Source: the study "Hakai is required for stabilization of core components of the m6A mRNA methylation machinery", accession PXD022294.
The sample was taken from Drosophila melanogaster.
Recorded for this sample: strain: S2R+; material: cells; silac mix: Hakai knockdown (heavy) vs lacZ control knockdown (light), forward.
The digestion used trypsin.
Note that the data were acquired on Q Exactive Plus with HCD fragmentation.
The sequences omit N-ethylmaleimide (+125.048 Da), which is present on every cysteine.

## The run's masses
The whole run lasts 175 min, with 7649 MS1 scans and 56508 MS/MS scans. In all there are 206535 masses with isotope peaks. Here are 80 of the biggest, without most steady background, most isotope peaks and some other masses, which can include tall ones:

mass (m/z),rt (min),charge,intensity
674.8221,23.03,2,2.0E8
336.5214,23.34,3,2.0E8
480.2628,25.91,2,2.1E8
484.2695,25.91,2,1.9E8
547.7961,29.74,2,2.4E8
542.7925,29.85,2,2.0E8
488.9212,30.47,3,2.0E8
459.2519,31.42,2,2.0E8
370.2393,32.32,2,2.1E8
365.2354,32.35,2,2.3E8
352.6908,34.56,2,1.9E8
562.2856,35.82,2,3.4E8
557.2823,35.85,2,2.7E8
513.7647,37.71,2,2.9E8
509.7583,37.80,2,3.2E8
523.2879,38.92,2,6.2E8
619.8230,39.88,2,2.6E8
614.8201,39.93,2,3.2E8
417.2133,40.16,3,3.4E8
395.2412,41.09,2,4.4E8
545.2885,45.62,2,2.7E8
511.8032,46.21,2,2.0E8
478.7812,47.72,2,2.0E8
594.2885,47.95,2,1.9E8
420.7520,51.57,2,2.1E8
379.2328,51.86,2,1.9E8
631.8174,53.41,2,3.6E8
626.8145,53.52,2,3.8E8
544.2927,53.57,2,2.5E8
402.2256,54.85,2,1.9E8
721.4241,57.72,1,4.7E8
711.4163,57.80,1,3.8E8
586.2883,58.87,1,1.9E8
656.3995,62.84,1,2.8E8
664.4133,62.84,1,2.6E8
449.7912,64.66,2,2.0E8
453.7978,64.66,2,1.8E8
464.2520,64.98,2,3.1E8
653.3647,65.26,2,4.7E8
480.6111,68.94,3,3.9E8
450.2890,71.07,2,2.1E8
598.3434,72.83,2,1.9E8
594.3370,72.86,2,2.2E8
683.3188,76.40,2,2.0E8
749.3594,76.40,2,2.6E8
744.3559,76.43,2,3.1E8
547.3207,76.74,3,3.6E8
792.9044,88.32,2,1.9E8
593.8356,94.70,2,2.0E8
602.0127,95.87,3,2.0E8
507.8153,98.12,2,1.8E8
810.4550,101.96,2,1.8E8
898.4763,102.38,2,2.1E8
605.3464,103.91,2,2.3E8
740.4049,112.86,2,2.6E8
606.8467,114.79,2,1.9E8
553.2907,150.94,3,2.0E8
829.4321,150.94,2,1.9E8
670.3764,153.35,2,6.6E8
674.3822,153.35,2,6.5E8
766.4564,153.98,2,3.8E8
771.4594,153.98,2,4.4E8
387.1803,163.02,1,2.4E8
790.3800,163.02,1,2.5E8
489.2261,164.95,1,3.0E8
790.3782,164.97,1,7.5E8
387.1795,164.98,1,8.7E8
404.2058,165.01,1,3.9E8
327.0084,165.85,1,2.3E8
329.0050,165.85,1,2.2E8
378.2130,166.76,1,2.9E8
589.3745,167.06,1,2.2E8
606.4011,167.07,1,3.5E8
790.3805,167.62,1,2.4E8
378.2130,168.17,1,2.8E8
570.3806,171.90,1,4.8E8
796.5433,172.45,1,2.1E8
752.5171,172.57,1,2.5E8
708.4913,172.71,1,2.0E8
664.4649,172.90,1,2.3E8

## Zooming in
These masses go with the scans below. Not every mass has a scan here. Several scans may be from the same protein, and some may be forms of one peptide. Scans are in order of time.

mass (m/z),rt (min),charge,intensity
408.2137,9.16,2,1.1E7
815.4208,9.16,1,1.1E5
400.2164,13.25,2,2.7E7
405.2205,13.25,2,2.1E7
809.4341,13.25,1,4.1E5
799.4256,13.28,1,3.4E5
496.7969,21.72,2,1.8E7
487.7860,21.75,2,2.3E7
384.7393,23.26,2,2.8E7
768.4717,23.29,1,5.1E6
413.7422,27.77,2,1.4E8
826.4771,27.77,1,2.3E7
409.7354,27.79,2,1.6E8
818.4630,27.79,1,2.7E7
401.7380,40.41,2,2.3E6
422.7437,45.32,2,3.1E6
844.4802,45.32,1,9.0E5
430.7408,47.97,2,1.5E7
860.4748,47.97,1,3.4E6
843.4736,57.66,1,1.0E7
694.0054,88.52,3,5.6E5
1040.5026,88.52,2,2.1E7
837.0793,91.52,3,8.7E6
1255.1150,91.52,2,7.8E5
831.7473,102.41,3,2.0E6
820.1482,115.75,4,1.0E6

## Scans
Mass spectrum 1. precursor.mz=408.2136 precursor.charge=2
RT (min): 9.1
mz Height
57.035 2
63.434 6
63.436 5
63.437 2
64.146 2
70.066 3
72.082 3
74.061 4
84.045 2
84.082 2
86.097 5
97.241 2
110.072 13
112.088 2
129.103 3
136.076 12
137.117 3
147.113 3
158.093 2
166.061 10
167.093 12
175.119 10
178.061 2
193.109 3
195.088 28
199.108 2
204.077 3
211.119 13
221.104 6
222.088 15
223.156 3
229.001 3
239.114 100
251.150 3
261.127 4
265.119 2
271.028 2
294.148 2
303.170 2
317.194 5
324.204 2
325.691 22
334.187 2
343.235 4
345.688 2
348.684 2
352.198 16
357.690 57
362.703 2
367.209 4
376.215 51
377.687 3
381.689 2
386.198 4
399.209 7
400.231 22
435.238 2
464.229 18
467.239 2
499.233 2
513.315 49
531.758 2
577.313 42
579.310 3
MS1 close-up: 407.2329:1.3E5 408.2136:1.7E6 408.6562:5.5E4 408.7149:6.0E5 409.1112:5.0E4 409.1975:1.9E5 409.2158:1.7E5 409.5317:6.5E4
Interpreted peaks:
175.119	y1 +R
317.194	y3 +AA
464.229	y4 +M[Oxidation]
577.313	y5 +I
357.690	y6 2+ +H
239.114	b2 +TH
352.198	b3 +I
499.233	b4 +M[Oxidation]
158.093	y1-NH3
400.231	y4-CH4SO
513.315	y5-CH4SO
325.691	y6-CH4SO 2+
221.104	b2-H2O
334.187	b3-H2O
435.238	b4-CH4SO
74.061	a1
211.119	a2
324.204	a3
376.215	precursor-CH4SO 2+
399.209	precursor-H2O 2+
223.156	int HI-CO
251.150	int HI
261.127	int IM[Oxidation]
86.097	imm. L/I
110.072	imm. H
112.088	imm. R-NH3
Top hit: THIM[Oxidation]AAR
Confidence: 0.99
Source protein: T-complex protein 1 subunit epsilon (CCT5, Q7KKI0)

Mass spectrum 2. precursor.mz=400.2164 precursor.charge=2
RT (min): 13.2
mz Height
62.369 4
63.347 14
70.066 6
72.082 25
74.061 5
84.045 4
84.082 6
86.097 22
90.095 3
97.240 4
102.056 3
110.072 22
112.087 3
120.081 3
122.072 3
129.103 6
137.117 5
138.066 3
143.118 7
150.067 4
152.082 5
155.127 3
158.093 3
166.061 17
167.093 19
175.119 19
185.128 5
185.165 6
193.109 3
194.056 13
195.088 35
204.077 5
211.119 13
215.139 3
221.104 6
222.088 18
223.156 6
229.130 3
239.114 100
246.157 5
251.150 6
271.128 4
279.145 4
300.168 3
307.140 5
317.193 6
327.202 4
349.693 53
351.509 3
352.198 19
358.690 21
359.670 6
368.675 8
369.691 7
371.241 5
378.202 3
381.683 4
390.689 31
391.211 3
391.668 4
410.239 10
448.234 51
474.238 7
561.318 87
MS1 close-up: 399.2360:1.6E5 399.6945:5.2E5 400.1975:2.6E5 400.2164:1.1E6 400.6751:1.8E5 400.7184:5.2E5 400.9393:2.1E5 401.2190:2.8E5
Against scan 1, the neutral mass is about 15.99 Da lighter. Recurring here: that scan's b2, b3, y1 and y3. Moved by the same mass, divided by the ion's charge: scan 1's y4 to 448.234, y5 to 561.318, y6 2+ to 349.693.
Interpreted peaks:
175.119	y1 +R
246.157	y2 +A
317.193	y3 +A
448.234	y4 +M
561.318	y5 +I
349.693	y6 2+ +H
239.114	b2 +TH
352.198	b3 +I
158.093	y1-NH3
229.130	y2-NH3
300.168	y3-NH3
221.104	b2-H2O
74.061	a1
211.119	a2
391.211	precursor-H2O 2+
223.156	int HI-CO
251.150	int HI
86.097	imm. L/I
110.072	imm. H
112.087	imm. R-NH3
Top hit: THIMAAR
Confidence: 0.99
Source protein: T-complex protein 1 subunit epsilon (CCT5, Q7KKI0)

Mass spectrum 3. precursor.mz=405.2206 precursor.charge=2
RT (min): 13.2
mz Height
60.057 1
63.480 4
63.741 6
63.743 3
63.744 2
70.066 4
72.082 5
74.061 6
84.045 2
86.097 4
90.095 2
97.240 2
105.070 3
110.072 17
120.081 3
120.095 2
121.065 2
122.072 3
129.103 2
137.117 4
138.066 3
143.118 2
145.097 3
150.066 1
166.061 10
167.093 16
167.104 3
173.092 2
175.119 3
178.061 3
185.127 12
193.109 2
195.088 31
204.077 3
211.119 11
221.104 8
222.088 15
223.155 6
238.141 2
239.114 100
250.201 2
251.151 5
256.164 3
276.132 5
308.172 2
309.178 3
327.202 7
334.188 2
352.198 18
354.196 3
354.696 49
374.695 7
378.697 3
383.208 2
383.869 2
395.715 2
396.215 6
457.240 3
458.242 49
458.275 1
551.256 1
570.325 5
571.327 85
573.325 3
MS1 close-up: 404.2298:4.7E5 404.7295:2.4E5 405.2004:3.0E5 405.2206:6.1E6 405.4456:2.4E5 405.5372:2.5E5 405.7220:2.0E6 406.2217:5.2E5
Relative to scan 2, this peptide measures about 10.01 Da heavier. Recurring here: scan 2's b2 and b3. Shifted by that mass: that scan's y1 to 185.127, y2 to 256.164, y3 to 327.202, y4 to 458.242, y5 to 571.327.
Interpreted peaks:
185.127	y1 +R[Label:13C(6)15N(4)]
256.164	y2 +A
327.202	y3 +A
458.242	y4 +M
571.327	y5 +I
354.696	y6 2+ +H
239.114	b2 +TH
352.198	b3 +I
221.104	b2-H2O
334.188	b3-H2O
74.061	a1
211.119	a2
396.215	precursor-H2O 2+
223.155	int HI-CO
251.151	int HI
86.097	imm. L/I
110.072	imm. H
Top hit: THIMAAR[Label:13C(6)15N(4)]
Confidence: 0.99
Source protein: T-complex protein 1 subunit epsilon (CCT5, Q7KKI0)

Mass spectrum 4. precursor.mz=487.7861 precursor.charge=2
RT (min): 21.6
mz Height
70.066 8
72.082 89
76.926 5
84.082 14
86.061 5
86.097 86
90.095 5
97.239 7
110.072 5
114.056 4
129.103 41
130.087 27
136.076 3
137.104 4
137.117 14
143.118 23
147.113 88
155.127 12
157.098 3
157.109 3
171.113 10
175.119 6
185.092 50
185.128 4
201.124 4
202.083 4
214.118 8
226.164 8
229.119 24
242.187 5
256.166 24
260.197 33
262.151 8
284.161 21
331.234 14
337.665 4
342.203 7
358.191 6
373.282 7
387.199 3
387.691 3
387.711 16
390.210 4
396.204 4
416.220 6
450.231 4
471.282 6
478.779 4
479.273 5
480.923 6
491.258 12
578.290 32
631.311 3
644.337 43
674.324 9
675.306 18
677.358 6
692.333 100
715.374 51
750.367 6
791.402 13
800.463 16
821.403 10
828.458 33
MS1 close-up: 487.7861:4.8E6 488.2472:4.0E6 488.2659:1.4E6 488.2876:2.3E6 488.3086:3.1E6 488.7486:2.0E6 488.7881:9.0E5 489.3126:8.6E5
Interpreted peaks:
147.113	y1 +K
260.197	y2 +I
331.234	y3 +A
644.337	b6
715.374	b7 +A
358.191	b7 2+
828.458	b8 +I
129.103	y1-H2O
130.087	y1-NH3
242.187	y2-H2O
800.463	a8
478.779	precursor-H2O 2+
479.273	precursor-NH3 2+
84.082	imm. K-NH3
86.097	imm. L/I
Top hit: RITGTDAIK
Confidence: 0.90
Source protein: T-complex protein 1 subunit epsilon (CCT5, Q7KKI0)

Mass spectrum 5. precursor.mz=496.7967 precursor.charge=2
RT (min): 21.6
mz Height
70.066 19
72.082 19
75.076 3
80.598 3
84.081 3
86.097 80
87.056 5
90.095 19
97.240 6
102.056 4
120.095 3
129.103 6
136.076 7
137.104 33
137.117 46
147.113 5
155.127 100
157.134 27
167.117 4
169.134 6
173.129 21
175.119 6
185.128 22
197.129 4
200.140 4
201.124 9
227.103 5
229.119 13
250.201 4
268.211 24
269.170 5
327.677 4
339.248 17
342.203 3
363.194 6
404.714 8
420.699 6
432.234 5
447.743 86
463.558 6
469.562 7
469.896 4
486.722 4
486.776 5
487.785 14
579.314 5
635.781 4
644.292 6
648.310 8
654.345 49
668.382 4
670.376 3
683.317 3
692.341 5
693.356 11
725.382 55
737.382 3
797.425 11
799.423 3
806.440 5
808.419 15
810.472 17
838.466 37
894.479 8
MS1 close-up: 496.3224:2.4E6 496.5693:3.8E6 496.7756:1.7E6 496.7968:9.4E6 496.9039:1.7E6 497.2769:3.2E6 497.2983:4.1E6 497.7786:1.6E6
Interpreted peaks: -
Top hit: unidentified

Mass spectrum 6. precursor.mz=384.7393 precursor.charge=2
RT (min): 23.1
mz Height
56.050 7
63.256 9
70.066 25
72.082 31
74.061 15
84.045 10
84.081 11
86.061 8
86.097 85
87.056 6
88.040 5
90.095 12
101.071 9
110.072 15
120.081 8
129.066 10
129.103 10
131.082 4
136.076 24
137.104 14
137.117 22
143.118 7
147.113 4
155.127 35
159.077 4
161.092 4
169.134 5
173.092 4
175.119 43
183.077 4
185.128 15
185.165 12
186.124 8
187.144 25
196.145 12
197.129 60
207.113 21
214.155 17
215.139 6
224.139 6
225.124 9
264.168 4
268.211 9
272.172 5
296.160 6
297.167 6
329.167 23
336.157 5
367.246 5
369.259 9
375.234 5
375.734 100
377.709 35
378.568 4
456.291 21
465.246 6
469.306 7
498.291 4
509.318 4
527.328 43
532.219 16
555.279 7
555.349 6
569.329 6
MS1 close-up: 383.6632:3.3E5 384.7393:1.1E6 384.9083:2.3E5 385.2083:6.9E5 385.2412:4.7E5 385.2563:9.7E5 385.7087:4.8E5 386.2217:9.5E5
Interpreted peaks:
155.127	y1 +K[Label:13C(6)15N(2)]
268.211	y2 +L
369.259	y3 +T
456.291	y4 +S
527.328	y5 +A
264.168	y5 2+
137.117	y1-H2O
509.318	y5-H2O
224.139	b2-H2O
225.124	b2-NH3
296.160	b3-NH3
101.071	a1
214.155	a2
375.734	precursor-H2O 2+
74.061	imm. T
84.045	imm. Q-NH3
86.097	imm. L/I
Top hit: QIASTLK[Label:13C(6)15N(2)]
Confidence: 0.99
Source protein: T-complex protein 1 subunit epsilon (CCT5, Q7KKI0)

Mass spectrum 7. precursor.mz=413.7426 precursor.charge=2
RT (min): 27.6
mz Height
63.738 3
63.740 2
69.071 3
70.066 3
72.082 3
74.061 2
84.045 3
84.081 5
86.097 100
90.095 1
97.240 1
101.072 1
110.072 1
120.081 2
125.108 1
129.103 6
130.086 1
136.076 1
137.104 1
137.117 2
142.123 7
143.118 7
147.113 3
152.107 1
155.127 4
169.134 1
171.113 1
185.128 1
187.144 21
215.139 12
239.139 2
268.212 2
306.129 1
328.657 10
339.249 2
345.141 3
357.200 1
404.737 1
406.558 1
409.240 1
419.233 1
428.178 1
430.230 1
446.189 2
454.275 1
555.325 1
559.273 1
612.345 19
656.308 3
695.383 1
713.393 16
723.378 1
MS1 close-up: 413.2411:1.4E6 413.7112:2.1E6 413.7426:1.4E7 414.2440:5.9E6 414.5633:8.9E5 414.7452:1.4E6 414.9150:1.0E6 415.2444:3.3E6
Interpreted peaks:
155.127	y1 +K[Label:13C(6)15N(2)]
268.212	y2 +I
339.249	y3 +A
454.275	y4 +D
555.325	y5 +T
612.345	y6 +G
713.393	y7 +T
357.200	y7 2+
215.139	b2 +IT
559.273	b6
137.117	y1-H2O
695.383	y7-H2O
187.144	a2
404.737	precursor-H2O 2+
185.128	int AI
345.141	int GTDA
74.061	imm. T
86.097	imm. L/I
Top hit: ITGTDAIK[Label:13C(6)15N(2)]
Confidence: 0.99
Source protein: T-complex protein 1 subunit epsilon (CCT5, Q7KKI0)

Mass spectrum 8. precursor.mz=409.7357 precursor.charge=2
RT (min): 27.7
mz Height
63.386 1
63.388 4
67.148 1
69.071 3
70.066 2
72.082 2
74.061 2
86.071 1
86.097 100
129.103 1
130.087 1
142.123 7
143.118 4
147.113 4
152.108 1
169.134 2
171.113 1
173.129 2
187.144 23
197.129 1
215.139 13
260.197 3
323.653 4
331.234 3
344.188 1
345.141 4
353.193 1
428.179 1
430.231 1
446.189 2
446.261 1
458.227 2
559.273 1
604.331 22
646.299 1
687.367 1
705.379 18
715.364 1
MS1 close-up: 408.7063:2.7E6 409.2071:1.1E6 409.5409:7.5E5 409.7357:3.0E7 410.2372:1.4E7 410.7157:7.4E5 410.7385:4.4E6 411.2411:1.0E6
Against scan 7, this peptide measures about 8.01 Da lighter. Recurring here: scan 7's b2 and b6. Moved by the same mass: that scan's y1 to 147.113, y2 to 260.197, y3 to 331.234, y4 to 446.261, y6 to 604.331.
Interpreted peaks:
147.113	y1 +K
260.197	y2 +I
331.234	y3 +A
446.261	y4 +D
604.331	y6 +GT
705.379	y7 +T
353.193	y7 2+
215.139	b2 +IT
559.273	b6
129.103	y1-H2O
130.087	y1-NH3
687.367	y7-H2O
344.188	y7-H2O 2+
197.129	b2-H2O
187.144	a2
345.141	int GTDA
74.061	imm. T
86.097	imm. L/I
Top hit: ITGTDAIK
Confidence: 0.99
Source protein: T-complex protein 1 subunit epsilon (CCT5, Q7KKI0)

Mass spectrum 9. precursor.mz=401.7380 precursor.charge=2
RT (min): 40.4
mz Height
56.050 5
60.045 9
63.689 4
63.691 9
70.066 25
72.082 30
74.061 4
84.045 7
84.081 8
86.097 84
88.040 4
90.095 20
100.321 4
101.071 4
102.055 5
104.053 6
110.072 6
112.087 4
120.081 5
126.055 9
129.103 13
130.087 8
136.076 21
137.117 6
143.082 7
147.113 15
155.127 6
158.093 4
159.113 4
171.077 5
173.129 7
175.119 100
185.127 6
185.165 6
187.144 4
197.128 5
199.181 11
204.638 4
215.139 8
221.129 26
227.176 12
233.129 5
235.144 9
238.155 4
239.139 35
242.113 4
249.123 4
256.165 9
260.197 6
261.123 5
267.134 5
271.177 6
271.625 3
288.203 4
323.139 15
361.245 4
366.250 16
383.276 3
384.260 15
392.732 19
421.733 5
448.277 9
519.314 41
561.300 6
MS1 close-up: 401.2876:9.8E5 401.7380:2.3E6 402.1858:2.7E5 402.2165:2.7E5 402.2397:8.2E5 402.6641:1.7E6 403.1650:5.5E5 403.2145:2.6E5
Interpreted peaks:
147.113	y1 +K
260.197	y2 +L
361.245	y3 +T
448.277	y4 +S
519.314	y5 +A
171.077	b1 +[Acetyl]-Q
129.103	y1-H2O
130.087	y1-NH3
267.134	b2-NH3
143.082	a1
256.165	a2
392.732	precursor-H2O 2+
60.045	imm. S
74.061	imm. T
84.045	imm. Q-NH3
84.081	imm. K-NH3
86.097	imm. L/I
101.071	imm. Q
Top hit: [Acetyl]-QIASTLK
Confidence: 0.85
Source protein: T-complex protein 1 subunit epsilon (CCT5, Q7KKI0)

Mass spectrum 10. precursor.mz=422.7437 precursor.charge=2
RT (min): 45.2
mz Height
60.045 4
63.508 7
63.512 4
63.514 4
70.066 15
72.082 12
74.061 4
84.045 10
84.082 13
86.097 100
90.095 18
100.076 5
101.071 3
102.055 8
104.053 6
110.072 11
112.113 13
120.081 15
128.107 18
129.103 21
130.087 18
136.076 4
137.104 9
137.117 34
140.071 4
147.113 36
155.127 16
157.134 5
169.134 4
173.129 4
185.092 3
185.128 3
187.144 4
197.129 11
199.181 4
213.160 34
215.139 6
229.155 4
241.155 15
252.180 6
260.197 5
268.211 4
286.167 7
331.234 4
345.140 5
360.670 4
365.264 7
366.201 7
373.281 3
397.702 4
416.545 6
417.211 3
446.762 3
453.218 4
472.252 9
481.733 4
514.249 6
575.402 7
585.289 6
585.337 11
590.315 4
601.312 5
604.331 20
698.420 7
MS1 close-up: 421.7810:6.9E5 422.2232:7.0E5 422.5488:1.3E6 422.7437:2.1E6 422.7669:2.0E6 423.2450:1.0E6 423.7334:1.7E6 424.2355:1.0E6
Compared with scan 8, this peptide measures about 26.02 Da heavier. The peaks in common include that scan's y1, y2, y3 and y6. Moved by the same mass: that scan's b2 to 241.155, b6 to 585.289.
Interpreted peaks:
147.113	y1 +K
260.197	y2 +I
331.234	y3 +A
604.331	y6 +GTD
241.155	b2 +[Delta:H(2)C(2)]-IT
514.249	b5 +GTD
585.289	b6 +A
129.103	y1-H2O
130.087	y1-NH3
112.113	a1
213.160	a2
345.140	int GTDA
74.061	imm. T
84.082	imm. K-NH3
86.097	imm. L/I
Top hit: [Delta:H(2)C(2)]-ITGTDAIK
Confidence: 0.85
Source protein: T-complex protein 1 subunit epsilon (CCT5, Q7KKI0)

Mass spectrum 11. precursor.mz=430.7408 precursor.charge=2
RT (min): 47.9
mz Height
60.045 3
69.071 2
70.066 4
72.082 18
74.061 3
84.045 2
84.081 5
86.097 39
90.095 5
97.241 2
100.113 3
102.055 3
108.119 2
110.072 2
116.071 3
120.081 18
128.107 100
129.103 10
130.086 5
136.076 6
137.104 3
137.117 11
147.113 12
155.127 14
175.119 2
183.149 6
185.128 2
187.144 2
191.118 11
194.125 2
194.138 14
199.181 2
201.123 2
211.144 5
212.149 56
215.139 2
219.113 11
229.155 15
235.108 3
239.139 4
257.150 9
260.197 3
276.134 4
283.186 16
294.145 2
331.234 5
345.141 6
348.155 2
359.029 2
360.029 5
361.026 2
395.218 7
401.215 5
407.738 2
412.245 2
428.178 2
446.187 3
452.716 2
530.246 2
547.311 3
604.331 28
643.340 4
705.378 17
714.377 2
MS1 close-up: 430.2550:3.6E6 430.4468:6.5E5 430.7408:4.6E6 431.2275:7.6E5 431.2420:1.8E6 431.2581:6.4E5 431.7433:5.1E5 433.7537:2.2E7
Against scan 8, the neutral mass is about 42.01 Da heavier. Shared peaks include that scan's y1, y2, y3, y6 and y7. Moved by the same mass: that scan's b2 to 257.150.
Interpreted peaks:
147.113	y1 +K
260.197	y2 +I
331.234	y3 +A
547.311	y5 +TD
604.331	y6 +G
705.378	y7 +T
257.150	b2 +[Acetyl]-IT
530.246	b5 +GTD
129.103	y1-H2O
130.086	y1-NH3
239.139	b2-H2O
128.107	a1
229.155	a2
185.128	int AI
345.141	int GTDA
74.061	imm. T
84.081	imm. K-NH3
86.097	imm. L/I
Top hit: [Acetyl]-ITGTDAIK
Confidence: 0.90
Source protein: T-complex protein 1 subunit epsilon (CCT5, Q7KKI0)

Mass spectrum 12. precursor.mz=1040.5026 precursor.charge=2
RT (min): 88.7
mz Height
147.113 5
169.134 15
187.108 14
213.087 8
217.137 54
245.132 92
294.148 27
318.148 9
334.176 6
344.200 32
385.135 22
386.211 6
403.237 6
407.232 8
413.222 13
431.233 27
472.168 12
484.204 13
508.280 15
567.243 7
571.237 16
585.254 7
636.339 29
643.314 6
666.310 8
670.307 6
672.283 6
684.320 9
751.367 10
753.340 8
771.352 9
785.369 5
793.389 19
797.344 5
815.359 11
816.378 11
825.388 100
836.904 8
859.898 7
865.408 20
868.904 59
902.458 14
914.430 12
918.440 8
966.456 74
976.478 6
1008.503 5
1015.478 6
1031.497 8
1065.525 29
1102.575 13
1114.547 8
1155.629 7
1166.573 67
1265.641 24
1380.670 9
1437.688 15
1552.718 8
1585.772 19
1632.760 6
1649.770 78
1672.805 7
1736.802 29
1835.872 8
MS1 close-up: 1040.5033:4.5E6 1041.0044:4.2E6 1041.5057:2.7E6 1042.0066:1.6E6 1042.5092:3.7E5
Interpreted peaks:
147.113	y1 +K
294.148	y2 +M[Oxidation]
407.232	y3 +I
508.280	y4 +T
636.339	y6 +GA
751.367	y7 +D
865.408	y8 +N
966.456	y9 +T
1065.525	y10 +V
1166.573	y11 +T
1265.641	y12 +V
1380.670	y13 +D
1437.688	y14 +G
1552.718	y15 +D
1649.770	y16 +P
825.388	y16 2+
1736.802	y17 +S
868.904	y17 2+
1835.872	y18 +V
918.440	y18 2+
245.132	b2 +IM
344.200	b3 +V
431.233	b4 +S
643.314	b6 +PD
815.359	b8 +GD
914.430	b9 +V
1015.478	b10 +T
1114.547	b11 +V
902.458	y9-CH4SO
1102.575	y11-CH4SO
1585.772	y16-CH4SO
793.389	y16-CH4SO 2+
816.378	y16-H2O 2+
1672.805	y17-CH4SO
836.904	y17-CH4SO 2+
859.898	y17-H2O 2+
413.222	b4-H2O
797.344	b8-H2O
217.137	a2
403.237	a4
1008.503	precursor-CH4SO 2+
1031.497	precursor-H2O 2+
187.108	int VS
213.087	int PD
318.148	int MVS
385.135	int PDGD
484.204	int PDGDV
585.254	int PDGDVT
Top hit: IMVSPDGDVTVTNDGATIM[Oxidation]K
Confidence: 0.99
Source protein: T-complex protein 1 subunit epsilon (CCT5, Q7KKI0)

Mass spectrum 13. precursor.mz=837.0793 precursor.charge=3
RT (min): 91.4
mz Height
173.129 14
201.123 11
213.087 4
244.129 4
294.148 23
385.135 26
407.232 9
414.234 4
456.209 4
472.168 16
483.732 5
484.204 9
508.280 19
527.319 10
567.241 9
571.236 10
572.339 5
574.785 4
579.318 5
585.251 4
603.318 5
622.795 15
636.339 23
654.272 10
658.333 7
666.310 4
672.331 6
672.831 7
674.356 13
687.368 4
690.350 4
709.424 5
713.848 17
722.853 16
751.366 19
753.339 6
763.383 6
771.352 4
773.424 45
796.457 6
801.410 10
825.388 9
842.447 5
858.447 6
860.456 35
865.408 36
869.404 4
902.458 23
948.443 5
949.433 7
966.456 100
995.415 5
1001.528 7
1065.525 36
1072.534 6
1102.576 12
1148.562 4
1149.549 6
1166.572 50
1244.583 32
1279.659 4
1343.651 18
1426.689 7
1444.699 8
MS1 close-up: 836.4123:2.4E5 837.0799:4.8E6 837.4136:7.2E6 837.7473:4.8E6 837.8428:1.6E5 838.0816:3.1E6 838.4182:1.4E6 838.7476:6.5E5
Against scan 12, this peptide measures about 429.23 Da heavier. The peaks in common include scan 12's y4, y6, y7, y8, y9, y10, y11 and y16 2+. Shifted by that mass: scan 12's b2 to 674.356 (b6 here), b3 to 773.424 (b7 here), b4 to 860.456 (b8 here), b6 to 1072.534 (b10 here), b8 to 1244.583 (b12 here).
Interpreted peaks:
294.148	y2 +M[Oxidation]K
407.232	y3 +I
508.280	y4 +T
579.318	y5 +A
636.339	y6 +G
751.366	y7 +D
865.408	y8 +N
966.456	y9 +T
483.732	y9 2+
1065.525	y10 +V
1166.572	y11 +T
825.388	y16 2+
414.234	b4
527.319	b5 +I
674.356	b6 +M[Oxidation]
773.424	b7 +V
860.456	b8 +S
1072.534	b10 +PD
1244.583	b12 +GD
622.795	b12 2+
1343.651	b13 +V
672.331	b13 2+
1444.699	b14 +T
722.853	b14 2+
572.339	y6-CH4SO
687.368	y7-CH4SO
801.410	y8-CH4SO
902.458	y9-CH4SO
948.443	y9-H2O
949.433	y9-NH3
1001.528	y10-CH4SO
1102.576	y11-CH4SO
1148.562	y11-H2O
1149.549	y11-NH3
574.785	y11-H2O 2+
709.424	b7-CH4SO
796.457	b8-CH4SO
842.447	b8-H2O
1279.659	b13-CH4SO
1426.689	b14-H2O
713.848	b14-H2O 2+
763.383	b15-H2O 2+
173.129	int VT-CO
201.123	int VT
213.087	int PD
244.129	int DK
385.135	int PDGD
484.204	int PDGDV
585.251	int PDGDVT
672.831	b13 2+ iso1
Top hit: GLDKIM[Oxidation]VSPDGDVTVTNDGATIM[Oxidation]K
Confidence: 0.99
Source protein: T-complex protein 1 subunit epsilon (CCT5, Q7KKI0)

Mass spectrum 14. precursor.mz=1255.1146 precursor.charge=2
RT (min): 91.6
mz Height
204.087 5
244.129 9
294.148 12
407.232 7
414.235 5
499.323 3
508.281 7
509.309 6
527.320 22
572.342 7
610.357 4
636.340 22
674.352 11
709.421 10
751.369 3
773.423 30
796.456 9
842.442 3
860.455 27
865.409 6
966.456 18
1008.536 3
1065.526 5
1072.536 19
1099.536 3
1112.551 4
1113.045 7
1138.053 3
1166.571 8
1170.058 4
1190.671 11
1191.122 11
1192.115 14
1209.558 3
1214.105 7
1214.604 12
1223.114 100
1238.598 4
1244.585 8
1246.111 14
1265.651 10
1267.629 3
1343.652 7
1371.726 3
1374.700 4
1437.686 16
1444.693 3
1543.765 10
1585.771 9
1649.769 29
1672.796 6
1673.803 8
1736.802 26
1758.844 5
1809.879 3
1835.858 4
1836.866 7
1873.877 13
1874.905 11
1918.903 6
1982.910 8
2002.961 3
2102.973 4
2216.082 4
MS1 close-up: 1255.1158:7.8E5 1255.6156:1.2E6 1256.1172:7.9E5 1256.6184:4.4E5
The same neutral mass as scan 13, at another charge and at about the same time. The peaks in common include scan 13's y3, y4, y6, y7, y8, y9, y10 and y11.
Interpreted peaks:
294.148	y2 +M[Oxidation]K
407.232	y3 +I
508.281	y4 +T
636.340	y6 +GA
751.369	y7 +D
865.409	y8 +N
966.456	y9 +T
1065.526	y10 +V
1166.571	y11 +T
1265.651	y12 +V
1437.686	y14 +GD
1649.769	y16 +PD
1736.802	y17 +S
1835.858	y18 +V
1982.910	y19 +M[Oxidation]
1112.551	y21 2+ +KI
1170.058	y22 2+ +D
414.235	b4
527.320	b5 +I
674.352	b6 +M[Oxidation]
773.423	b7 +V
860.455	b8 +S
1072.536	b10 +PD
1244.585	b12 +GD
1343.652	b13 +V
1444.693	b14 +T
1543.765	b15 +V
1758.844	b17 +TN
1873.877	b18 +D
2216.082	b22
572.342	y6-CH4SO
1585.771	y16-CH4SO
1672.796	y17-CH4SO
1918.903	y19-CH4SO
1138.053	y22-CH4SO 2+
509.309	b5-H2O
610.357	b6-CH4SO
709.421	b7-CH4SO
796.456	b8-CH4SO
842.442	b8-H2O
1008.536	b10-CH4SO
1809.879	b18-CH4SO
1099.536	b22-H2O 2+
499.323	a5
1223.114	precursor-CH4SO 2+
1246.111	precursor-H2O 2+
244.129	int DK
1113.045	y21 2+ iso1
1673.803	y17-CH4SO iso1
1836.866	y18 iso1
Top hit: GLDKIM[Oxidation]VSPDGDVTVTNDGATIM[Oxidation]K
Confidence: 0.99
Source protein: T-complex protein 1 subunit epsilon (CCT5, Q7KKI0)

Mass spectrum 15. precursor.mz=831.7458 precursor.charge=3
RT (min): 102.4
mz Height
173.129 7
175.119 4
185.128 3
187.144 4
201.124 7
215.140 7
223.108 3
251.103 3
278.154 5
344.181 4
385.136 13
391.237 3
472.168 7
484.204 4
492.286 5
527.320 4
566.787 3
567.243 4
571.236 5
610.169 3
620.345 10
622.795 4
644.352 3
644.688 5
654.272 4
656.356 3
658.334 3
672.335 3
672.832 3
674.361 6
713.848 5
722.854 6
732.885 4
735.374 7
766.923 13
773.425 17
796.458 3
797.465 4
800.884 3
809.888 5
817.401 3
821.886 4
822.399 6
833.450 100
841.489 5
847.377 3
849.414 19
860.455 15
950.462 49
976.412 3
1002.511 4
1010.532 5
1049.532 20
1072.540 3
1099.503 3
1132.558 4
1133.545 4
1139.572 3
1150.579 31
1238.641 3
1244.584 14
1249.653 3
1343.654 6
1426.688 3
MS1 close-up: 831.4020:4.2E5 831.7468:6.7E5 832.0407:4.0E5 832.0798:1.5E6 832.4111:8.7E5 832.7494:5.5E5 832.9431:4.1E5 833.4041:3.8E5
Compared with scan 14, this peptide measures about 16.00 Da lighter. Shared peaks include scan 14's b5, b6, b7, b8, b10, b12 and b13. Shifted by that mass: that scan's y2 to 278.154, y3 to 391.237, y4 to 492.286, y6 to 620.345, y7 to 735.374.
Interpreted peaks:
278.154	y2 +MK
391.237	y3 +I
492.286	y4 +T
620.345	y6 +GA
735.374	y7 +D
849.414	y8 +N
950.462	y9 +T
1049.532	y10 +V
1150.579	y11 +T
1249.653	y12 +V
527.320	b5
674.361	b6 +M[Oxidation]
773.425	b7 +V
860.455	b8 +S
1072.540	b10 +PD
1244.584	b12 +GD
622.795	b12 2+
1343.654	b13 +V
672.335	b13 2+
722.854	b14 2+ +T
1133.545	y11-NH3
566.787	y11-H2O 2+
796.458	b8-CH4SO
1426.688	b14-H2O
713.848	b14-H2O 2+
173.129	int VT-CO
187.144	int TI-CO
201.124	int VT
215.140	int TI
385.136	int PDGD
484.204	int PDGDV
672.832	b13 2+ iso1
Top hit: GLDKIM[Oxidation]VSPDGDVTVTNDGATIMK
Confidence: 0.99
Source protein: T-complex protein 1 subunit epsilon (CCT5, Q7KKI0)

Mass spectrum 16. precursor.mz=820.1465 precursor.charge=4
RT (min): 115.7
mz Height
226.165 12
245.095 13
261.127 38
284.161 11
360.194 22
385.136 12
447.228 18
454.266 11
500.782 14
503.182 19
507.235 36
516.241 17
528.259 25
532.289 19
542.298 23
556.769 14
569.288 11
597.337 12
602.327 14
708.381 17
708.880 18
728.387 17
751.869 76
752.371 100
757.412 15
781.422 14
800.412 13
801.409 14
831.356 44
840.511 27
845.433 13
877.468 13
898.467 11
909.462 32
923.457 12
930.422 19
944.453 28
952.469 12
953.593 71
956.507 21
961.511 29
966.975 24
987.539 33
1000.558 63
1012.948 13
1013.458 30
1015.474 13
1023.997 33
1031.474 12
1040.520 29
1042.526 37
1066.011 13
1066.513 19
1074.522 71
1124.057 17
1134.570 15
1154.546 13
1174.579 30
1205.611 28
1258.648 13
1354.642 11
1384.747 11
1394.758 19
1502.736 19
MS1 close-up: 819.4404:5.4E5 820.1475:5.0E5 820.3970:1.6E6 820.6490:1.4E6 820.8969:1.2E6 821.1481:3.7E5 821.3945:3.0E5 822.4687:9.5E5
Interpreted peaks:
597.337	y5
845.433	y14 2+
909.462	y16 2+ +GA
966.975	y17 2+ +D
1023.997	y18 2+ +N
1074.522	y19 2+ +T
1124.057	y20 2+ +V
1174.579	y21 2+ +T
944.453	y26 3+
261.127	b2 +IM[Oxidation]
360.194	b3 +V
447.228	b4 +S
831.356	b8
930.422	b9 +V
1031.474	b10 +T
923.457	y8-NH3
1066.011	y19-NH3 2+
1013.458	b10-H2O
284.161	int VSP
385.136	int PDGD
1066.513	y19-NH3 2+ iso1
Top hit: IM[Oxidation]VSPDGDVTVTNDGATIMKLM[Dioxidation]EVDHEIAK
Confidence: 0.25
Competing matches: IM[Oxidation]VSPDGDVTVTNDGATIM[Dioxidation]KLMEVDHEIAK (0.15)
Too few site-determining ions to place the modification firmly.
Source protein: T-complex protein 1 subunit epsilon (CCT5, Q7KKI0), if the peptide is right

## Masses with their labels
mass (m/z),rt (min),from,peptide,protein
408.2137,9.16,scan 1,THIM[Oxidation]AAR,CCT5
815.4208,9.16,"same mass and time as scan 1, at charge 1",THIM[Oxidation]AAR,CCT5
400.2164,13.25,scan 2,THIMAAR,CCT5
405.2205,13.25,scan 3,THIMAAR[Label:13C(6)15N(4)],CCT5
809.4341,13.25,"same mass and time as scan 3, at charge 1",THIMAAR[Label:13C(6)15N(4)],CCT5
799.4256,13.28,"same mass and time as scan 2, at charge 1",THIMAAR,CCT5
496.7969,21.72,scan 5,not assigned,-
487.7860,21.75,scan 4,RITGTDAIK,CCT5
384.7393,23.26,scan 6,QIASTLK[Label:13C(6)15N(2)],CCT5
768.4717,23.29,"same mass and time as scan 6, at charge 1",QIASTLK[Label:13C(6)15N(2)],CCT5
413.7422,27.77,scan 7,ITGTDAIK[Label:13C(6)15N(2)],CCT5
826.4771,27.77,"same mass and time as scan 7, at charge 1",ITGTDAIK[Label:13C(6)15N(2)],CCT5
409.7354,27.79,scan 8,ITGTDAIK,CCT5
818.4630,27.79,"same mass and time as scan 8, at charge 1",ITGTDAIK,CCT5
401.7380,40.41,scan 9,[Acetyl]-QIASTLK,CCT5
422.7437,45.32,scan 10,[Delta:H(2)C(2)]-ITGTDAIK,CCT5
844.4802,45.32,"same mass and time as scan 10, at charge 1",[Delta:H(2)C(2)]-ITGTDAIK,CCT5
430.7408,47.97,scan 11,[Acetyl]-ITGTDAIK,CCT5
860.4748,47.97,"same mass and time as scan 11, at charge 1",[Acetyl]-ITGTDAIK,CCT5
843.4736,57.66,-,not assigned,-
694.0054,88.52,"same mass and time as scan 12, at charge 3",IMVSPDGDVTVTNDGATIM[Oxidation]K,CCT5
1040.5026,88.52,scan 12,IMVSPDGDVTVTNDGATIM[Oxidation]K,CCT5
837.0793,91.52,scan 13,GLDKIM[Oxidation]VSPDGDVTVTNDGATIM[Oxidation]K,CCT5
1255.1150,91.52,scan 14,GLDKIM[Oxidation]VSPDGDVTVTNDGATIM[Oxidation]K,CCT5
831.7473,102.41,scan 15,GLDKIM[Oxidation]VSPDGDVTVTNDGATIMK,CCT5
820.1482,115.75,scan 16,IM[Oxidation]VSPDGDVTVTNDGATIMKLM[Dioxidation]EVDHEIAK (only a guess),"CCT5, if the peptide is right"

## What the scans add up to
- Scans 1, 2, 3, 4, 6, 7, 8, 9, 10, 11, 12, 13, 14 and 15: 6 peptides of T-complex protein 1 subunit epsilon (CCT5, Q7KKI0). These scans cover residues 28-50 and 57-80 of its 542 residues. Scan 16 may belong here too.